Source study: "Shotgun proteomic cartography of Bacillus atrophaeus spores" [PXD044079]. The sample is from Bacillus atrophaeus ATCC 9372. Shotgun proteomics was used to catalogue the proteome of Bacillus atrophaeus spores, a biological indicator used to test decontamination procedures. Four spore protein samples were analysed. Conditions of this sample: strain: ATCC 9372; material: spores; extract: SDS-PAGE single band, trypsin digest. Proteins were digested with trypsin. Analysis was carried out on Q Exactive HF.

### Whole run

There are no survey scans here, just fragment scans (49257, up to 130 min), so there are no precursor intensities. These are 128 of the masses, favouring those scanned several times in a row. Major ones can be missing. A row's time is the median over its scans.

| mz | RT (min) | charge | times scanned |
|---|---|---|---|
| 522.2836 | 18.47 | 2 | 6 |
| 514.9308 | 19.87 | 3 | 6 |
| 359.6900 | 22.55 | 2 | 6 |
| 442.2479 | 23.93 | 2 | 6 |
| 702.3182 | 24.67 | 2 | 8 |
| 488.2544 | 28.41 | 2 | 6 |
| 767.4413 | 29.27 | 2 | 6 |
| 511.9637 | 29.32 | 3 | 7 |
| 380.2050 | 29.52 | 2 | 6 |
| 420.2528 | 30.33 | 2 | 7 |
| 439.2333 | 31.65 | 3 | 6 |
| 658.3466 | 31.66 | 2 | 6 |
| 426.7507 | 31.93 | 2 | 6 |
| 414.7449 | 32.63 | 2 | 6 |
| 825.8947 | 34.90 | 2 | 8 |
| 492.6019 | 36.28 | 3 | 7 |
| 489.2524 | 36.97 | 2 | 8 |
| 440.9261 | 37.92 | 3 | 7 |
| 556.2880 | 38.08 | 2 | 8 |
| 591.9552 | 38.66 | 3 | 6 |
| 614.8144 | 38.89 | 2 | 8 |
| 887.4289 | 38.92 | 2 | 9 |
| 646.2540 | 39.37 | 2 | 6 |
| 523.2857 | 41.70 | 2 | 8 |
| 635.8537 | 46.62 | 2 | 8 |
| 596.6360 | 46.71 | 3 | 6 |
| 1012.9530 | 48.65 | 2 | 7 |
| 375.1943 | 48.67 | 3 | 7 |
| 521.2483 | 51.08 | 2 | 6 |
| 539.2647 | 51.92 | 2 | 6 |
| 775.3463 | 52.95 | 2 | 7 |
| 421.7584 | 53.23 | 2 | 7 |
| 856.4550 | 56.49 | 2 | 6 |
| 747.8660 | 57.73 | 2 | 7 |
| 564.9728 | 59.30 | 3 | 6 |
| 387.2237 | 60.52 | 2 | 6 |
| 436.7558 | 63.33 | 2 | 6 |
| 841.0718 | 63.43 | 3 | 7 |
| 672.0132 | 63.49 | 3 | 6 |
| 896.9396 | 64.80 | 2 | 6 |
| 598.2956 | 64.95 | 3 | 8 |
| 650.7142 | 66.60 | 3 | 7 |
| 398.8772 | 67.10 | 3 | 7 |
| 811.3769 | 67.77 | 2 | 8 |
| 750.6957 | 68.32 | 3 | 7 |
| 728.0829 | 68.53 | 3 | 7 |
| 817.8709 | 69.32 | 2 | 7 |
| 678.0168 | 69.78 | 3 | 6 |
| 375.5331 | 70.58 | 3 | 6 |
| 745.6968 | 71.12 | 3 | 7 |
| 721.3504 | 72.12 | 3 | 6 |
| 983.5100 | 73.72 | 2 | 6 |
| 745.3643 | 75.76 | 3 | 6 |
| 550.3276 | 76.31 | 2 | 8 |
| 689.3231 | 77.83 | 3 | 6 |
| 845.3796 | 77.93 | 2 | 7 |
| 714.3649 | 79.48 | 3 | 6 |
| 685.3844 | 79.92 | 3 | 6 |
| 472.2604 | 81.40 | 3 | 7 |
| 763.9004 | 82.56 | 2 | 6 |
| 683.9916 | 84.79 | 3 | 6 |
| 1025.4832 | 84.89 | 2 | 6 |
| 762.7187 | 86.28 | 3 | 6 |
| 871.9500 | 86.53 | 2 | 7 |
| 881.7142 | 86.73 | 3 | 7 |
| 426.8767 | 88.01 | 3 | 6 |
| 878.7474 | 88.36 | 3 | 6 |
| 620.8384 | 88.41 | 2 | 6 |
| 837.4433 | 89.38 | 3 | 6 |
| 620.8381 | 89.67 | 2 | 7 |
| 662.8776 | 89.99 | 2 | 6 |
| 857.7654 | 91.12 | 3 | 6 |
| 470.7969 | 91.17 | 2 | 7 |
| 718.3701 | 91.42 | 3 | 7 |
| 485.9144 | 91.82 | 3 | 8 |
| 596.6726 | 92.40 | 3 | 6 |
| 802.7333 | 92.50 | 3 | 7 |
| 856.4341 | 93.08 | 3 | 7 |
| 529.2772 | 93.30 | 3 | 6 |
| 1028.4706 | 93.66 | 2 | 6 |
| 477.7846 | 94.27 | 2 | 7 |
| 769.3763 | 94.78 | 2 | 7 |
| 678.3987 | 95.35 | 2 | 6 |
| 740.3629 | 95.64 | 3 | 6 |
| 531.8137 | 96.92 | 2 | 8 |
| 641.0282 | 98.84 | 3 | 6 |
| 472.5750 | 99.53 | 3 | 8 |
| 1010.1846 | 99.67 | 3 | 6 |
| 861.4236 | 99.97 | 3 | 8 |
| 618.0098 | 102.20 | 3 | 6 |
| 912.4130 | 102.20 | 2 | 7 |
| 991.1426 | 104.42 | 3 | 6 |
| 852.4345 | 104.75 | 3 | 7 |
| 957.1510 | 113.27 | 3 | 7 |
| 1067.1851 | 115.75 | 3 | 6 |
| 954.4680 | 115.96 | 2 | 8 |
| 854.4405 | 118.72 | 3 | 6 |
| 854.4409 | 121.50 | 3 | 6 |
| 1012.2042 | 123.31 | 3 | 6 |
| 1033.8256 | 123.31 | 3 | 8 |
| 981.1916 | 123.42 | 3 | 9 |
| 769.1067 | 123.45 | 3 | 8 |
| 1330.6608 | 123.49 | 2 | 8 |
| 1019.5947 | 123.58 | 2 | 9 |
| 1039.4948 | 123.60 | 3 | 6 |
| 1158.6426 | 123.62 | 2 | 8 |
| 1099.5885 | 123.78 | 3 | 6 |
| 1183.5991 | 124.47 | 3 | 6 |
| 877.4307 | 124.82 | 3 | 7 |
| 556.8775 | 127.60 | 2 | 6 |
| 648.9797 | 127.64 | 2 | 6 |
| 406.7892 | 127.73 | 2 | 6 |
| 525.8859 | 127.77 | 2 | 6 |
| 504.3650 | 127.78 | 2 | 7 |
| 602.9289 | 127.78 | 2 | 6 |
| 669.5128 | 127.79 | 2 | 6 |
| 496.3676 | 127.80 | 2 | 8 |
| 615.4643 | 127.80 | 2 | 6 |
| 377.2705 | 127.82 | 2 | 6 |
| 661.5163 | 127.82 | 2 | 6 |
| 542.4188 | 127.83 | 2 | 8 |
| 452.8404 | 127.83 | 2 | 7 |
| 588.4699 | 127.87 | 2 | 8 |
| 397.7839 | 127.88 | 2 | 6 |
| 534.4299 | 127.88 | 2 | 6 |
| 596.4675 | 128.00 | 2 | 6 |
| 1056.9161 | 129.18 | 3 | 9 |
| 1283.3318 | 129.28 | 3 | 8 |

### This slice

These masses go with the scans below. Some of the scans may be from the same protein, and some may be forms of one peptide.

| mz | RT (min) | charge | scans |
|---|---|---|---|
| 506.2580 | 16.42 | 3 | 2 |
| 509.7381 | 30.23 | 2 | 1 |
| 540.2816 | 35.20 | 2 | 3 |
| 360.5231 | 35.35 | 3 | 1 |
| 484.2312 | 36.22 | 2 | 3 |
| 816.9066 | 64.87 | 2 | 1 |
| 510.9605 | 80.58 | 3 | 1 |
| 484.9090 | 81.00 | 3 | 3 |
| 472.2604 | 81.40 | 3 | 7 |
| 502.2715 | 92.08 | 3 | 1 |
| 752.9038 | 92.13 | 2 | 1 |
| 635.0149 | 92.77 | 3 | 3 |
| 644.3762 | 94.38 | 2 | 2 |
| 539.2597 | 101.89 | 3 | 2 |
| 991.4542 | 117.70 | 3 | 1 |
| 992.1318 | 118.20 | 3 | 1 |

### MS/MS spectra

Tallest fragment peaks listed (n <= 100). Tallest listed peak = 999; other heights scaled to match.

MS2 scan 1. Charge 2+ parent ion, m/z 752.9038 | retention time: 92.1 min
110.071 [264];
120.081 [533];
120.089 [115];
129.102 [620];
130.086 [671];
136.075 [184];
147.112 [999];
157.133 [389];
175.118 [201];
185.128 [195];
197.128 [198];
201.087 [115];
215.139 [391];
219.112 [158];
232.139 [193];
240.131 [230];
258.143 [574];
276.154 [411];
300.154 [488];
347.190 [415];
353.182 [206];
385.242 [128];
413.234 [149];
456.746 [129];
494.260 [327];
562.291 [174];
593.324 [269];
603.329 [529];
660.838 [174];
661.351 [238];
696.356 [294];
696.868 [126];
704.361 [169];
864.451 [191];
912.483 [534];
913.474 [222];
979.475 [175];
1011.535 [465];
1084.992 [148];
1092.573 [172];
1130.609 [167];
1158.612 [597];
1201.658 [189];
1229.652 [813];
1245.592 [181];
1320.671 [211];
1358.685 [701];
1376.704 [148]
Candidate peptides:
1. IADLLDRDVFAEK (very high, 99%)
Protein: Adenylosuccinate synthetase (purA, A0ABM5M3I2)
Fragment matches:
y1 147.112
y2 276.154
y3 347.190
y4 494.260
y5 593.324
y7 864.451
y8 979.475
y9 1092.573
y10++ 603.329
y11 1320.671
y11++ 660.838
y12++ 696.356
b2 185.128
b3 300.154
b4 413.234
b8 912.483
b8++ 456.746
b9 1011.535
b10 1158.612
b11 1229.652
b12 1358.685
y1-H2O 129.102
y1-NH3 130.086
y2-H2O 258.143
a2 157.133
a4 385.242
a10 1130.609
a11 1201.658
int AE 201.087
int FA 219.112
imm. F 120.081

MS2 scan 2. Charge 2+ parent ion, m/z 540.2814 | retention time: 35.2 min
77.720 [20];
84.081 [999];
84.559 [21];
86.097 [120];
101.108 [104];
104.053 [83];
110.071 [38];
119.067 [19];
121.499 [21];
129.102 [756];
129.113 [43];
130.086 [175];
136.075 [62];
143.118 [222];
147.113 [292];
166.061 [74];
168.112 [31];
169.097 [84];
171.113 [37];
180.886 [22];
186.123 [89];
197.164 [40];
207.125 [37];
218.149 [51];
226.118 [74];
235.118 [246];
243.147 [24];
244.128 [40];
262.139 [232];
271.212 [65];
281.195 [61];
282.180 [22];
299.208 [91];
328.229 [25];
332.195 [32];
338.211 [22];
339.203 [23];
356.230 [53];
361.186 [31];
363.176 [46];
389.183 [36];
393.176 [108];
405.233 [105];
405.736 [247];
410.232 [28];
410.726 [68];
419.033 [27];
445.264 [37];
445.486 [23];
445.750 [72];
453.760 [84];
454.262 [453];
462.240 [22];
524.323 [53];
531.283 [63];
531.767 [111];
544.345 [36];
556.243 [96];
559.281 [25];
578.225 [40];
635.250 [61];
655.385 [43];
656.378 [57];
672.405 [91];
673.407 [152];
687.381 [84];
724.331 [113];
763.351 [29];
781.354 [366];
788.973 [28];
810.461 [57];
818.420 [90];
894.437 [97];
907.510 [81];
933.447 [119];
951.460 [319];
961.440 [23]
Candidate peptides:
1. KGIGPAYMDK (very high, 99%)
Protein: Adenylosuccinate synthetase (purA, A0ABM5M3I2)
Fragment matches:
y1 147.113
y2 262.139
y3 393.176
y4 556.243
y6 724.331
y7 781.354
y8 894.437
y9 951.460
b2 186.123
b3 299.208
b4 356.230
b6 524.323
b7 687.381
b8 818.420
b9 933.447
y1-H2O 129.102
y1-NH3 130.086
y2-H2O 244.128
b2-H2O 168.112
b2-NH3 169.097
b3-H2O 281.195
b3-NH3 282.180
b4-NH3 339.203
a1 101.108
a3 271.212
prec-NH3++ 531.767
int GI-CO 143.118
int GI 171.113
int GPA 226.118
int GPAY 389.183
int PAYMD 578.225
imm. K-NH3 84.081
imm. L/I 86.097
imm. M 104.053
imm. Y 136.075

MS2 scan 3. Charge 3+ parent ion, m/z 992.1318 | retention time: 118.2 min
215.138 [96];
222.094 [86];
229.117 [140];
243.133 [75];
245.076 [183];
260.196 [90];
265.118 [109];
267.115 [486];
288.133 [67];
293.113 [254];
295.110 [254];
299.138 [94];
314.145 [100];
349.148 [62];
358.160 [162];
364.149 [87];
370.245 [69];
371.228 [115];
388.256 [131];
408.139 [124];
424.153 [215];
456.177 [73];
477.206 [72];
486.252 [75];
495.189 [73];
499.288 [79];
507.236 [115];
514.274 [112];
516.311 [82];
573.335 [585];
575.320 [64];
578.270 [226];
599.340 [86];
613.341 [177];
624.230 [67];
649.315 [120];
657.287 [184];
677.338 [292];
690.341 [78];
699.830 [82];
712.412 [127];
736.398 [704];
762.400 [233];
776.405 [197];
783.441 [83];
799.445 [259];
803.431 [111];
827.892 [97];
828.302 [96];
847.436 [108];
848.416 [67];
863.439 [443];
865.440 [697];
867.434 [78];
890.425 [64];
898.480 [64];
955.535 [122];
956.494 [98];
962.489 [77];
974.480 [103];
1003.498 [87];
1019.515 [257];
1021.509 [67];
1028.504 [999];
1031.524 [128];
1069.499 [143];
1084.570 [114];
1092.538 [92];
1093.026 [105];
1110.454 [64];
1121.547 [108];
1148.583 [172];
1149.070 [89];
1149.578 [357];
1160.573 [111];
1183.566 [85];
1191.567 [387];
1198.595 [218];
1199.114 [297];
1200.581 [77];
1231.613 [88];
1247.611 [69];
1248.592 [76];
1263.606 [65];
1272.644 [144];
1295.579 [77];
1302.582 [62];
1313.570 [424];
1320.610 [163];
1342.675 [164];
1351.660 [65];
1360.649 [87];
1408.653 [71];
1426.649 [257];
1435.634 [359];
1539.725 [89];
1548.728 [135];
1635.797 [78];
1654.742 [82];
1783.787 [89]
Candidate peptides:
1. MYEAEGFKIEDILDEYYEYGQQIK (very high, 99%)
Protein: Adenylosuccinate synthetase (purA, A0ABM5M3I2)
Fragment matches:
y2 260.196
y3 388.256
y4 516.311
y5 573.335
y6 736.398
y7 865.440
y8 1028.504
y9 1191.567
y10 1320.610
y11 1435.634
y12 1548.728
b2 295.110
b3 424.153
b4 495.189
b5 624.230
b9 1069.499
b11 1313.570
b11++ 657.287
b12 1426.649
b13 1539.725
b14++ 827.892
y3-H2O 370.245
y3-NH3 371.228
y4-NH3 499.288
y7-H2O 847.436
y7-NH3 848.416
b12-H2O 1408.653
a2 267.115
int IE-CO 215.138
int DI 229.117
int IE 243.133
int ED 245.076
int YE-CO 265.118
int YE 293.113
int GQQ 314.145
int YGQ 349.148
int IED 358.160
int YEA 364.149
int DEY 408.139
int EYY 456.177
int YGQQ 477.206
int KIED 486.252

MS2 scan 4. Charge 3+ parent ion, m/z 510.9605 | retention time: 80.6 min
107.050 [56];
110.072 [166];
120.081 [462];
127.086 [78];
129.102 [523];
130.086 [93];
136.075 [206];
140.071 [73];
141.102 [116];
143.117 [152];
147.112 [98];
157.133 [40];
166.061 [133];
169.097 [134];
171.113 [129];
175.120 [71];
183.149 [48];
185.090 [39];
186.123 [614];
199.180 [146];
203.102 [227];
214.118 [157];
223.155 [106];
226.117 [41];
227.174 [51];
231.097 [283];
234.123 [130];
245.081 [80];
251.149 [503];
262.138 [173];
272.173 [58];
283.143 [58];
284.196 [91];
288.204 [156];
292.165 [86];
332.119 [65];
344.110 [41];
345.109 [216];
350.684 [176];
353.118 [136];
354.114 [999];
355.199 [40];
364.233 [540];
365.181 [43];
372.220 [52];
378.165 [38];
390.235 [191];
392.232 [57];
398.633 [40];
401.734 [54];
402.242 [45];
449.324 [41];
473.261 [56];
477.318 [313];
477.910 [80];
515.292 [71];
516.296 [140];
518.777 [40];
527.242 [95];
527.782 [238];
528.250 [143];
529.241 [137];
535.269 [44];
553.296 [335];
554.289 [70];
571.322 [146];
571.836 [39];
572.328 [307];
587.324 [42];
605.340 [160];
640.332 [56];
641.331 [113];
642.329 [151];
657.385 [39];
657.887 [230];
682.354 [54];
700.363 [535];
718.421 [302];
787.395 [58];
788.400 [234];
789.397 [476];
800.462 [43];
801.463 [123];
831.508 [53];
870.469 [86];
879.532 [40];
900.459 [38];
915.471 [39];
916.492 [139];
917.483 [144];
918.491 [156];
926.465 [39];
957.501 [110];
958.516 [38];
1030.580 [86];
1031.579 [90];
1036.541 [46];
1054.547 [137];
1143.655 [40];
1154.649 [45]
Candidate peptides:
1. LHLIPSGIFYKDK (very high, 99%)
Protein: Adenylosuccinate synthetase (purA, A0ABM5M3I2)
Fragment matches:
y1 147.112
y2 262.138
y3 390.235
y4 553.296
y5 700.363
y5++ 350.684
y7 870.469
y8 957.501
y9 1054.547
y9++ 527.782
y12+++ 473.261
b2 251.149
b3 364.233
b4 477.318
b7 718.421
b8 831.508
b10++ 571.322
y1-H2O 129.102
y1-NH3 130.086
y3-H2O 372.220
y5-H2O 682.354
y9-H2O 1036.541
y9-H2O++ 518.777
a2 223.155
a4 449.324
int IPSG 355.199
imm. H 110.072
imm. F 120.081
imm. Y 136.075

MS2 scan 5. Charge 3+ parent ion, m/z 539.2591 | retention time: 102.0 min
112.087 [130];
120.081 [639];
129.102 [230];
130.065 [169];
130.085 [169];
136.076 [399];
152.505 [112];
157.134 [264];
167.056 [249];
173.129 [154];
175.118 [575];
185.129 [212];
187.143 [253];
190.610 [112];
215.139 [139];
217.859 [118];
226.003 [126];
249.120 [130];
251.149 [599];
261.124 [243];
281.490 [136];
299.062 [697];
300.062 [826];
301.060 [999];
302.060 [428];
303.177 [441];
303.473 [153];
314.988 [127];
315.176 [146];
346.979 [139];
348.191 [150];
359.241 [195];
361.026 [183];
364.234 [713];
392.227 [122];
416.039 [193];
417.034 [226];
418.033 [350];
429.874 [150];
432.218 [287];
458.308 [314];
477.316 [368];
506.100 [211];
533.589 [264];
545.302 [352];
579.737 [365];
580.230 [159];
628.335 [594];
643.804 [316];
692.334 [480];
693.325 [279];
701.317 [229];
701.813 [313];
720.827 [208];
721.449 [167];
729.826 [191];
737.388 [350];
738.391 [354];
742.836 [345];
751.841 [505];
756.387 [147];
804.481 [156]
Candidate peptides:
1. ITDFLSENAEVIAR with a calcium ion in place of two protons (+37.947 Da); the site is not settled (low, 40%)
Protein: Adenylosuccinate synthetase (purA, A0ABM5M3I2), if the peptide is right
Fragment matches:
y1 175.118
y3 359.241
y4 458.308
y11++ 643.804
y12++ 701.317
y13++ 751.841
b2 215.139
y13-H2O++ 742.836
a2 187.143
int FLS 348.191
imm. R-NH3 112.087
imm. F 120.081
y12++ isotope 701.813

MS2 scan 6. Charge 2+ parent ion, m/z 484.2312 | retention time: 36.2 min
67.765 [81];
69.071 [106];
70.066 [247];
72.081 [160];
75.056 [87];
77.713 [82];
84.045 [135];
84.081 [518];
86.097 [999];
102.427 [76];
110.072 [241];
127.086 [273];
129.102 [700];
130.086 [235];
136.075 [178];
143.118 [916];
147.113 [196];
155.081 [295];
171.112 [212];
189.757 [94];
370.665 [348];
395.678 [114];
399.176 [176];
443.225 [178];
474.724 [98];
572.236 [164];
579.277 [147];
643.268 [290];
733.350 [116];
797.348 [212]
Candidate peptides:
1. GIGPAYM[Oxidation]DK (very high, 99%)
Protein: Adenylosuccinate synthetase (purA, A0ABM5M3I2)
Fragment matches:
y1 147.113
y4 572.236
y5 643.268
y6++ 370.665
y7 797.348
y7++ 399.176
b2 171.112
y1-H2O 129.102
y1-NH3 130.086
y5-CH4SO 579.277
y7-CH4SO 733.350
a2 143.118
int GP-CO 127.086
int GP 155.081
imm. P 70.066
imm. K-NH3 84.081
imm. L/I 86.097
imm. Y 136.075

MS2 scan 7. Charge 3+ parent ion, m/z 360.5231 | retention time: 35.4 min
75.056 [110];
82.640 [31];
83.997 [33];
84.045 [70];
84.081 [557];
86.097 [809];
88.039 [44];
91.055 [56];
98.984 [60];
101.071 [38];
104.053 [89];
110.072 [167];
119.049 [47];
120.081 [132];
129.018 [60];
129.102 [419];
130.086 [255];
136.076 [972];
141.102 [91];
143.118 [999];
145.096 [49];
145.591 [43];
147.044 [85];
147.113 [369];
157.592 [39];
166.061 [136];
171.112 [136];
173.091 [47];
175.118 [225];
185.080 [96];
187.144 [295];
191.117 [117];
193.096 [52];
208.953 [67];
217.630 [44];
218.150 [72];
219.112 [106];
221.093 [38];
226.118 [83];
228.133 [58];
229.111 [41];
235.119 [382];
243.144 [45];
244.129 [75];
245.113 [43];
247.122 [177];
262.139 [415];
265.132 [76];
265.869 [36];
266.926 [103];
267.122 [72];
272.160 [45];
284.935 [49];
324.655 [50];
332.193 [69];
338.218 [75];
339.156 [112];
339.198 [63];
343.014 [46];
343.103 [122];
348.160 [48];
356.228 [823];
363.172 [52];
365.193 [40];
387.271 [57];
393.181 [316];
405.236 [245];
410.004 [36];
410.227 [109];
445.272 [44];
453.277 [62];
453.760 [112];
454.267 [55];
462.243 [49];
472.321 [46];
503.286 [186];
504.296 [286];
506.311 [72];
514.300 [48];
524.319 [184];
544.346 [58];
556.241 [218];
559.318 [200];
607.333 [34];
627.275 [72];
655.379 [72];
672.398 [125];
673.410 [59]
Same neutral mass as scan 2, at another charge and at about the same time. Recurring here: scan 2's b4, b6, y1, y2, y3 and y4.
Candidate peptides:
1. KGIGPAYMDK (very high, 98%)
Protein: Adenylosuccinate synthetase (purA, A0ABM5M3I2)
Fragment matches:
y1 147.113
y2 262.139
y3 393.181
y4 556.241
y5 627.275
b4 356.228
b5 453.277
b6 524.319
y1-H2O 129.102
y1-NH3 130.086
y2-H2O 244.129
y2-NH3 245.113
b3-H2O++ 141.102
b4-H2O 338.218
b4-NH3 339.198
b6-H2O 506.311
int GPA 226.118
int GIG 228.133
imm. K-NH3 84.081
imm. L/I 86.097
imm. D 88.039
imm. M 104.053
imm. Y 136.076
Another precursor seems to contribute: GIPHQVLNAK, 3+, precursor 359.55. Ions: b2 171.112, y2 218.150, y3 332.193, y4 445.272, y5 544.346, y6 672.398

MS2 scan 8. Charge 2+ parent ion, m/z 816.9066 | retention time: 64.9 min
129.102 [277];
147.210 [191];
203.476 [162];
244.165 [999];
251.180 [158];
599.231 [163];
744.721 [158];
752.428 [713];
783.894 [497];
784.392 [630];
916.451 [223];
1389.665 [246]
Candidate peptides:
1. DKTC[Carbamidomethyl]VIGNGMVVDPK (low, 60%)
Protein: Adenylosuccinate synthetase (purA, A0ABM5M3I2), if the peptide is right
Fragment matches:
y2 244.165
y9 916.451
b13 1389.665
y1-H2O 129.102

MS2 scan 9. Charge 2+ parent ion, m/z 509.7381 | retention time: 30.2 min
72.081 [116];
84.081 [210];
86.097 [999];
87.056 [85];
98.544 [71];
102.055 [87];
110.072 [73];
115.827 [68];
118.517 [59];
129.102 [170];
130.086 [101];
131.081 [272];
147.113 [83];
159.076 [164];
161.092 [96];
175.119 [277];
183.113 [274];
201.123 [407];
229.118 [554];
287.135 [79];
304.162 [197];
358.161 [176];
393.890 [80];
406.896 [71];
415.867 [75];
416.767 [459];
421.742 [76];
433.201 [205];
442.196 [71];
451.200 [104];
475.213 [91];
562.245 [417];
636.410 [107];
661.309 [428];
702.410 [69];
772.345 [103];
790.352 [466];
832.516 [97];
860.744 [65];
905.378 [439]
Candidate peptides:
1. LDEVEEER (very high, 99%)
Protein: Adenylosuccinate synthetase (purA, A0ABM5M3I2)
Fragment matches:
y1 175.119
y2 304.162
y3 433.201
y4 562.245
y5 661.309
y6 790.352
y7 905.378
b2 229.118
b3 358.161
y2-NH3 287.135
y6-H2O 772.345
a2 201.123
imm. V 72.081
imm. L/I 86.097
imm. E 102.055

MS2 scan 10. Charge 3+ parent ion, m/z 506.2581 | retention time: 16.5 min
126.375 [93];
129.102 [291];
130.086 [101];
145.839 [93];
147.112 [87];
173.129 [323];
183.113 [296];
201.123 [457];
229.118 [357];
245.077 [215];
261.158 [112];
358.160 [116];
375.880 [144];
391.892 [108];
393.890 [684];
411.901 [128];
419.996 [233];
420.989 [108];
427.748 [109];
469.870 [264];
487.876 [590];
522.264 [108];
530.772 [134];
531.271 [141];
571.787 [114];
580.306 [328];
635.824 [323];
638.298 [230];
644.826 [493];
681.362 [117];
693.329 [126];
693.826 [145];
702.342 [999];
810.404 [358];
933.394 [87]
Candidate peptides:
1. LDEVEEERKGANK (very high, 99%)
Protein: Adenylosuccinate synthetase (purA, A0ABM5M3I2)
Fragment matches:
y1 147.112
y2 261.158
y9++ 530.772
y10++ 580.306
y11++ 644.826
y12++ 702.342
b2 229.118
b3 358.160
y1-H2O 129.102
y1-NH3 130.086
y9-NH3++ 522.264
y10-NH3++ 571.787
y11-H2O++ 635.824
y12-H2O++ 693.329
y12-NH3++ 693.826
a2 201.123
int DE 245.077
y9++ isotope 531.271

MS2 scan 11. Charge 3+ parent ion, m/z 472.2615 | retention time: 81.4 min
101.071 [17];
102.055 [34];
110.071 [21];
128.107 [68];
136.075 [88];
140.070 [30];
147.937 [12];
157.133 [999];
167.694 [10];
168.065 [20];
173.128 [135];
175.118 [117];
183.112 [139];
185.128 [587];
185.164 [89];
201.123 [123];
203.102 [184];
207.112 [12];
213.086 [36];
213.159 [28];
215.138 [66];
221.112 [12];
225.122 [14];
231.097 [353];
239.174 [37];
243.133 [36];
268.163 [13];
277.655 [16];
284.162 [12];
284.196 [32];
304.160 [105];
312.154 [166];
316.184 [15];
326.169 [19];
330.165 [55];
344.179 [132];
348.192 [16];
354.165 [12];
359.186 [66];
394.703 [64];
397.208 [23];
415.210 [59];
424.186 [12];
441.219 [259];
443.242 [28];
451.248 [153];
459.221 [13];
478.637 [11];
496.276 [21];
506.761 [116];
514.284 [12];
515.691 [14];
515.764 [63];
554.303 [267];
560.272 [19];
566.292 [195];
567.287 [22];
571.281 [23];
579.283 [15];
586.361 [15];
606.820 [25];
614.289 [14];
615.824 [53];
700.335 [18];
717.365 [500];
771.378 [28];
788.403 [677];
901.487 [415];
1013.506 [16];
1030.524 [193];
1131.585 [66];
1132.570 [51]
Candidate peptides:
1. ALVTELAYLHER (very high, 99%)
Protein: Adenylosuccinate synthetase (purA, A0ABM5M3I2)
Fragment matches:
y1 175.118
y2 304.160
y3 441.219
y3++ 221.112
y4 554.303
y4++ 277.655
y5 717.365
y5++ 359.186
y6 788.403
y6++ 394.703
y7 901.487
y7++ 451.248
y8 1030.524
y8++ 515.764
y9 1131.585
y9++ 566.292
y10++ 615.824
b2 185.128
b3 284.196
b5 514.284
y5-NH3 700.335
y6-NH3 771.378
y8-NH3 1013.506
y8-H2O++ 506.761
y10-H2O++ 606.820
b5-H2O 496.276
a2 157.133
int VT-CO 173.128
int VT-H2O 183.112
int LV-CO 185.164
int VT 201.123
int TE-CO 203.102
int TE-H2O 213.086
int LV 213.159
int EL-CO 215.138
int EL-H2O 225.122
int TE 231.097
int EL 243.133
int VTE-H2O 312.154
int TEL-H2O 326.169
int VTE 330.165
int TEL 344.179
int LAY 348.192
imm. E 102.055
imm. H 110.071
imm. Y 136.075

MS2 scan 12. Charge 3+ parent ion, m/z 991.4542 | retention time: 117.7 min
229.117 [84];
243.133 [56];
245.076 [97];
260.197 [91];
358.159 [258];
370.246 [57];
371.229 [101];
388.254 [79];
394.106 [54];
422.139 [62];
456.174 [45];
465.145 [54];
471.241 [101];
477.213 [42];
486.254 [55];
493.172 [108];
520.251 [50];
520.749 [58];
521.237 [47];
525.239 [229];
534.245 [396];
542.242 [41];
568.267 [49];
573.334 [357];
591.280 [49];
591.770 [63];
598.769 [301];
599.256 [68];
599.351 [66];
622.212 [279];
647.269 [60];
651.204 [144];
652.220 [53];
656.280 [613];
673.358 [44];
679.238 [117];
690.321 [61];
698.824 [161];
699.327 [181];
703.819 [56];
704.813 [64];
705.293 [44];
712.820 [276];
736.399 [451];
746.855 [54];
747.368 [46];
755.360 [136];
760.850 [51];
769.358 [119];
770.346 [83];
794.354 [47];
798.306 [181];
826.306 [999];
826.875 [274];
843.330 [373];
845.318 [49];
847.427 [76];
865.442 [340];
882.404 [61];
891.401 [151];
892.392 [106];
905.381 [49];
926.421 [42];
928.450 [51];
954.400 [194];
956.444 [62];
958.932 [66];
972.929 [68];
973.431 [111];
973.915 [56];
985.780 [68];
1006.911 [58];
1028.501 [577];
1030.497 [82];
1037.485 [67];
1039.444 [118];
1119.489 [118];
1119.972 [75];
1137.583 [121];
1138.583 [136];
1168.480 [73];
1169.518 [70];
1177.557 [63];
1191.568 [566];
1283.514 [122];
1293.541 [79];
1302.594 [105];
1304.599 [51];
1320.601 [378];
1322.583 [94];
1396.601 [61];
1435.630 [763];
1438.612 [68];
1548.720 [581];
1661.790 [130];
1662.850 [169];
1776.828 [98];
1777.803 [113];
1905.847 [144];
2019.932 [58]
Compared with scan 3, this peptide measures about 2.03 Da lighter. The peaks in common include that scan's y5, y6, y7, y8, y9, y10, y11 and y12. Shifted by that mass, divided by the ion's charge: scan 3's b5 to 622.212, b11++ to 656.280, b14++ to 826.875.
Candidate peptides:
1. M[Oxidation]YE[Dehydrated]AEGFKIEDILDEYYEYGQQIK (moderate, 75%)
2. M[Oxidation]YEAE[Dehydrated]GFKIEDILDEYYEYGQQIK (very low, 10%)
Localization is not certain.
Protein: Adenylosuccinate synthetase (purA, A0ABM5M3I2)
Fragment matches (top candidate):
y2 260.197
y3 388.254
y5 573.334
y6 736.399
y7 865.442
y8 1028.501
y9 1191.568
y10 1320.601
y11 1435.630
y12 1548.720
y13 1661.790
y14 1776.828
y15 1905.847
b3 422.139
b4 493.172
b5 622.212
b6 679.238
b7 826.306
b8 954.400
b9++ 534.245
b10++ 598.769
b11++ 656.280
b12++ 712.820
b13++ 769.358
b14++ 826.875
b15++ 891.401
b16++ 972.929
y3-H2O 370.246
y3-NH3 371.229
y7-H2O 847.427
y10-H2O 1302.594
b9-H2O++ 525.239
b11-H2O 1293.541
b11-H2O++ 647.269
b12-H2O++ 703.819
b13-NH3++ 760.850
b15-H2O++ 882.404
a7 798.306
prec-NH3+++ 985.780
int DI 229.117
int IE 243.133
int ED 245.076
int IED 358.159
int EYY 456.174
int IEDI 471.241
int KIED 486.254
b16++ isotope 973.431

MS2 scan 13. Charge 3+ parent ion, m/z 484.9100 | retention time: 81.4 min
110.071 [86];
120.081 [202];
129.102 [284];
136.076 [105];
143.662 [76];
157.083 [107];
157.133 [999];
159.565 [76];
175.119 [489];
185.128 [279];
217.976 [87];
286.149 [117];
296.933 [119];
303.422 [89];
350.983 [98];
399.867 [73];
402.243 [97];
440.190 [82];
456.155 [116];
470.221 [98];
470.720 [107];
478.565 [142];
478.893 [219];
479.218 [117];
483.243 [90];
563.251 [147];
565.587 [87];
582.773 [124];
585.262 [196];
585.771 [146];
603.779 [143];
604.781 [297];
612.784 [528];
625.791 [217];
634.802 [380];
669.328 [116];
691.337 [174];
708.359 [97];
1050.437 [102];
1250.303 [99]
Candidate peptides:
1. ALVTELAYLHER with a calcium ion in place of two protons (+37.947 Da); the site is not settled (low, 40%)
Protein: Adenylosuccinate synthetase (purA, A0ABM5M3I2), if the peptide is right
Fragment matches:
y1 175.119
y7++ 470.221
y9++ 585.262
y10++ 634.802
y11++ 691.337
b2 185.128
y10-H2O++ 625.791
a2 157.133
imm. H 110.071
imm. Y 136.076
y7++ isotope 470.720

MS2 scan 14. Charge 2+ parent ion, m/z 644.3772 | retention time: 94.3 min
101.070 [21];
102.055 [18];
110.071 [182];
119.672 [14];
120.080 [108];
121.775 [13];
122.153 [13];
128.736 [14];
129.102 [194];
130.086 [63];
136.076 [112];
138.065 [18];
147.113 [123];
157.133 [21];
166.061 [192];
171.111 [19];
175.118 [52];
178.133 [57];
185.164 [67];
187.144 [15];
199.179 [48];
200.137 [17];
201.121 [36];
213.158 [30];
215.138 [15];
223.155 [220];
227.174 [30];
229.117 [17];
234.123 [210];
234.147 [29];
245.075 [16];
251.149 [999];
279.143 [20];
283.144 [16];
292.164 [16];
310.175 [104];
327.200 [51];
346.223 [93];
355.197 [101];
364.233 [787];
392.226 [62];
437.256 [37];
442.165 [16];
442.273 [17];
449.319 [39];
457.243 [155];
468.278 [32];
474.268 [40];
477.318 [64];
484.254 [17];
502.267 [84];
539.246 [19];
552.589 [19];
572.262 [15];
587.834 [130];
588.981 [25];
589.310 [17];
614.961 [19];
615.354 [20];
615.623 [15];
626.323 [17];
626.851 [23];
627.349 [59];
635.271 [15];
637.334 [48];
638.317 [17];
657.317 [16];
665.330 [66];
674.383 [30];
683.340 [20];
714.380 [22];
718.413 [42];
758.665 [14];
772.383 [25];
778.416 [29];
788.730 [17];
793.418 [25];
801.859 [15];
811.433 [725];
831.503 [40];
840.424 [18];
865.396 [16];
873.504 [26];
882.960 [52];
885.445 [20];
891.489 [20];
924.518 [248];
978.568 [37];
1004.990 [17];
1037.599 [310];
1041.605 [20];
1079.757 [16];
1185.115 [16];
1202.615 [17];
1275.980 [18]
Relative to scan 4, the neutral mass is about 243.12 Da lighter. Recurring here: that scan's b2, b3, b4, b8 and y1. Shifted by that mass: that scan's y4 to 310.175 (y2 here), y5 to 457.243 (y3 here), y7 to 627.349 (y5 here), y8 to 714.380 (y6 here), y9 to 811.433 (y7 here).
Candidate peptides:
1. LHLIPSGIFYK (very high, 99%)
Protein: Adenylosuccinate synthetase (purA, A0ABM5M3I2)
Fragment matches:
y1 147.113
y2 310.175
y3 457.243
y5 627.349
y6 714.380
y7 811.433
y8 924.518
y9 1037.599
y10++ 587.834
b2 251.149
b3 364.233
b4 477.318
b8 831.503
b9 978.568
y1-H2O 129.102
y1-NH3 130.086
y2-H2O 292.164
y7-H2O 793.418
b3-H2O 346.223
a2 223.155
a4 449.319
int GI 171.111
int LI-CO 199.179
int LI 227.174
int IPSG 355.197
int PSGIF 502.267
int PSGIFY 665.330
imm. H 110.071
imm. F 120.080
imm. Y 136.076

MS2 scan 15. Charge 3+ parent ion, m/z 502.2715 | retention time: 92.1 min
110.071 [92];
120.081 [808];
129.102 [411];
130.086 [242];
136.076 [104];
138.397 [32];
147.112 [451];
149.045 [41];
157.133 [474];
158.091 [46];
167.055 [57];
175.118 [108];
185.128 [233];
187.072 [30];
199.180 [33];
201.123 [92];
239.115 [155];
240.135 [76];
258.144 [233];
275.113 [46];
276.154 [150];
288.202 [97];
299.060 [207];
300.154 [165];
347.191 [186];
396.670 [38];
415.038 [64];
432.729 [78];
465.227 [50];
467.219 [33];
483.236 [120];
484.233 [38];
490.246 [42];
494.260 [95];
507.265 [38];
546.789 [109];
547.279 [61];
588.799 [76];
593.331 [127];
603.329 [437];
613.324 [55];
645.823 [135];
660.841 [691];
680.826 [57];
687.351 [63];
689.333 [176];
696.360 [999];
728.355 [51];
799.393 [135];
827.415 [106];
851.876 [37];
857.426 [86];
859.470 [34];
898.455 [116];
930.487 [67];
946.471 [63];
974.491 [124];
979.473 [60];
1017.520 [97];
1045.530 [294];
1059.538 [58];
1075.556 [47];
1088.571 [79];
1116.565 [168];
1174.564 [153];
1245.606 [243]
Same neutral mass as scan 1, at another charge and at about the same time. Shared peaks include scan 1's y2, y3, y4, y5, y8, y10++, y11++ and y12++.
Candidate peptides:
1. IADLLDRDVFAEK (very high, 99%)
Protein: Adenylosuccinate synthetase (purA, A0ABM5M3I2)
Fragment matches:
y1 147.112
y2 276.154
y3 347.191
y4 494.260
y5 593.331
y7++ 432.729
y8 979.473
y8++ 490.246
y9++ 546.789
y10++ 603.329
y11++ 660.841
y12++ 696.360
b2 185.128
b3 300.154
y1-H2O 129.102
y1-NH3 130.086
y2-H2O 258.144
y12-H2O++ 687.351
a2 157.133
int AD 187.072
imm. F 120.081

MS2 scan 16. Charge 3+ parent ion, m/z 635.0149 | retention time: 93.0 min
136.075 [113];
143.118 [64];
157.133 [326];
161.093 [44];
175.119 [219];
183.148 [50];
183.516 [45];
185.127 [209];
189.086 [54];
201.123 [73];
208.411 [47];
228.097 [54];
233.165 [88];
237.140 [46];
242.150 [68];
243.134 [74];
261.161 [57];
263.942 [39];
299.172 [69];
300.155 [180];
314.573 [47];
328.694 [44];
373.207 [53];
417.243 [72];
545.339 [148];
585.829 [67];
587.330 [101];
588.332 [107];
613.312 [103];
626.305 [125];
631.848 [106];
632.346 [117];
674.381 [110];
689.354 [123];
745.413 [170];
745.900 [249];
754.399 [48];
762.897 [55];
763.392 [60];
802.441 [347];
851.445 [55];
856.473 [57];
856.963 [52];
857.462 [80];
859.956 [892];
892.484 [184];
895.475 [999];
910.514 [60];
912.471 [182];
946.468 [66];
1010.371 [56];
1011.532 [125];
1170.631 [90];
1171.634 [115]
Relative to scan 1, the neutral mass is about 398.23 Da heavier. Recurring here: that scan's b2, b3, b8 and b9. Shifted by that mass, divided by the ion's charge: that scan's y1 to 545.339 (y4 here), y2 to 674.381 (y5 here), y3 to 745.413 (y6 here), y4 to 892.484 (y7 here), y10++ to 802.441 (y13++ here).
Candidate peptides:
1. IADLLDRDVFAEKLER (very high, 99%)
Protein: Adenylosuccinate synthetase (purA, A0ABM5M3I2)
Fragment matches:
y1 175.119
y3 417.243
y4 545.339
y5 674.381
y6 745.413
y6++ 373.207
y7 892.484
y10++ 631.848
y11++ 689.354
y12++ 745.900
y13++ 802.441
y14++ 859.956
y15++ 895.475
b2 185.127
b3 300.155
b8 912.471
b9 1011.532
y5-H2O++ 328.694
y14-NH3++ 851.445
a2 157.133
int LE 243.134
y10++ isotope 632.346

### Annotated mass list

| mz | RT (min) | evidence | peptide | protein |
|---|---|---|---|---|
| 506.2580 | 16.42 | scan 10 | LDEVEEERKGANK | purA |
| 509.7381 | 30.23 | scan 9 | LDEVEEER | purA |
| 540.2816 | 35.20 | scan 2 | KGIGPAYMDK | purA |
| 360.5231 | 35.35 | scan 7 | KGIGPAYMDK | purA |
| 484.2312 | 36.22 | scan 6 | GIGPAYM[Oxidation]DK | purA |
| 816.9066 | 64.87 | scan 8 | DKTC[Carbamidomethyl]VIGNGMVVDPK (uncertain) | purA, if the peptide is right |
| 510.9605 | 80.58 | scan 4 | LHLIPSGIFYKDK | purA |
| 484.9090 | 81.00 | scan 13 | ALVTELAYLHER with a calcium ion in place of two protons (+37.947 Da); the site is not settled (only a guess) | purA, if the peptide is right |
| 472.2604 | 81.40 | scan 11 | ALVTELAYLHER | purA |
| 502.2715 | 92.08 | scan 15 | IADLLDRDVFAEK | purA |
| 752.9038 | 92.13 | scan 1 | IADLLDRDVFAEK | purA |
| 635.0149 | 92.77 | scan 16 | IADLLDRDVFAEKLER | purA |
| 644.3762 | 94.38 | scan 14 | LHLIPSGIFYK | purA |
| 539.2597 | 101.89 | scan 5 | ITDFLSENAEVIAR + a calcium ion in place of two protons (+37.947 Da) (site open) (only a guess) | purA, if the peptide is right |
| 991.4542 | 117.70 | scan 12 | M[Oxidation]YE[Dehydrated]AEGFKIEDILDEYYEYGQQIK (site uncertain) | purA |
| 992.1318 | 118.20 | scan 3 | MYEAEGFKIEDILDEYYEYGQQIK | purA |

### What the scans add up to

- Scans 1, 2, 3, 4, 6, 7, 9, 10, 11, 12, 14, 15 and 16: 10 peptides of Adenylosuccinate synthetase (purA, A0ABM5M3I2). These scans cover residues 52-64, 78-89, 112-124, 130-139, 147-162 and 174-197 of its 430 residues. Scans 5, 8 and 13 may belong here too.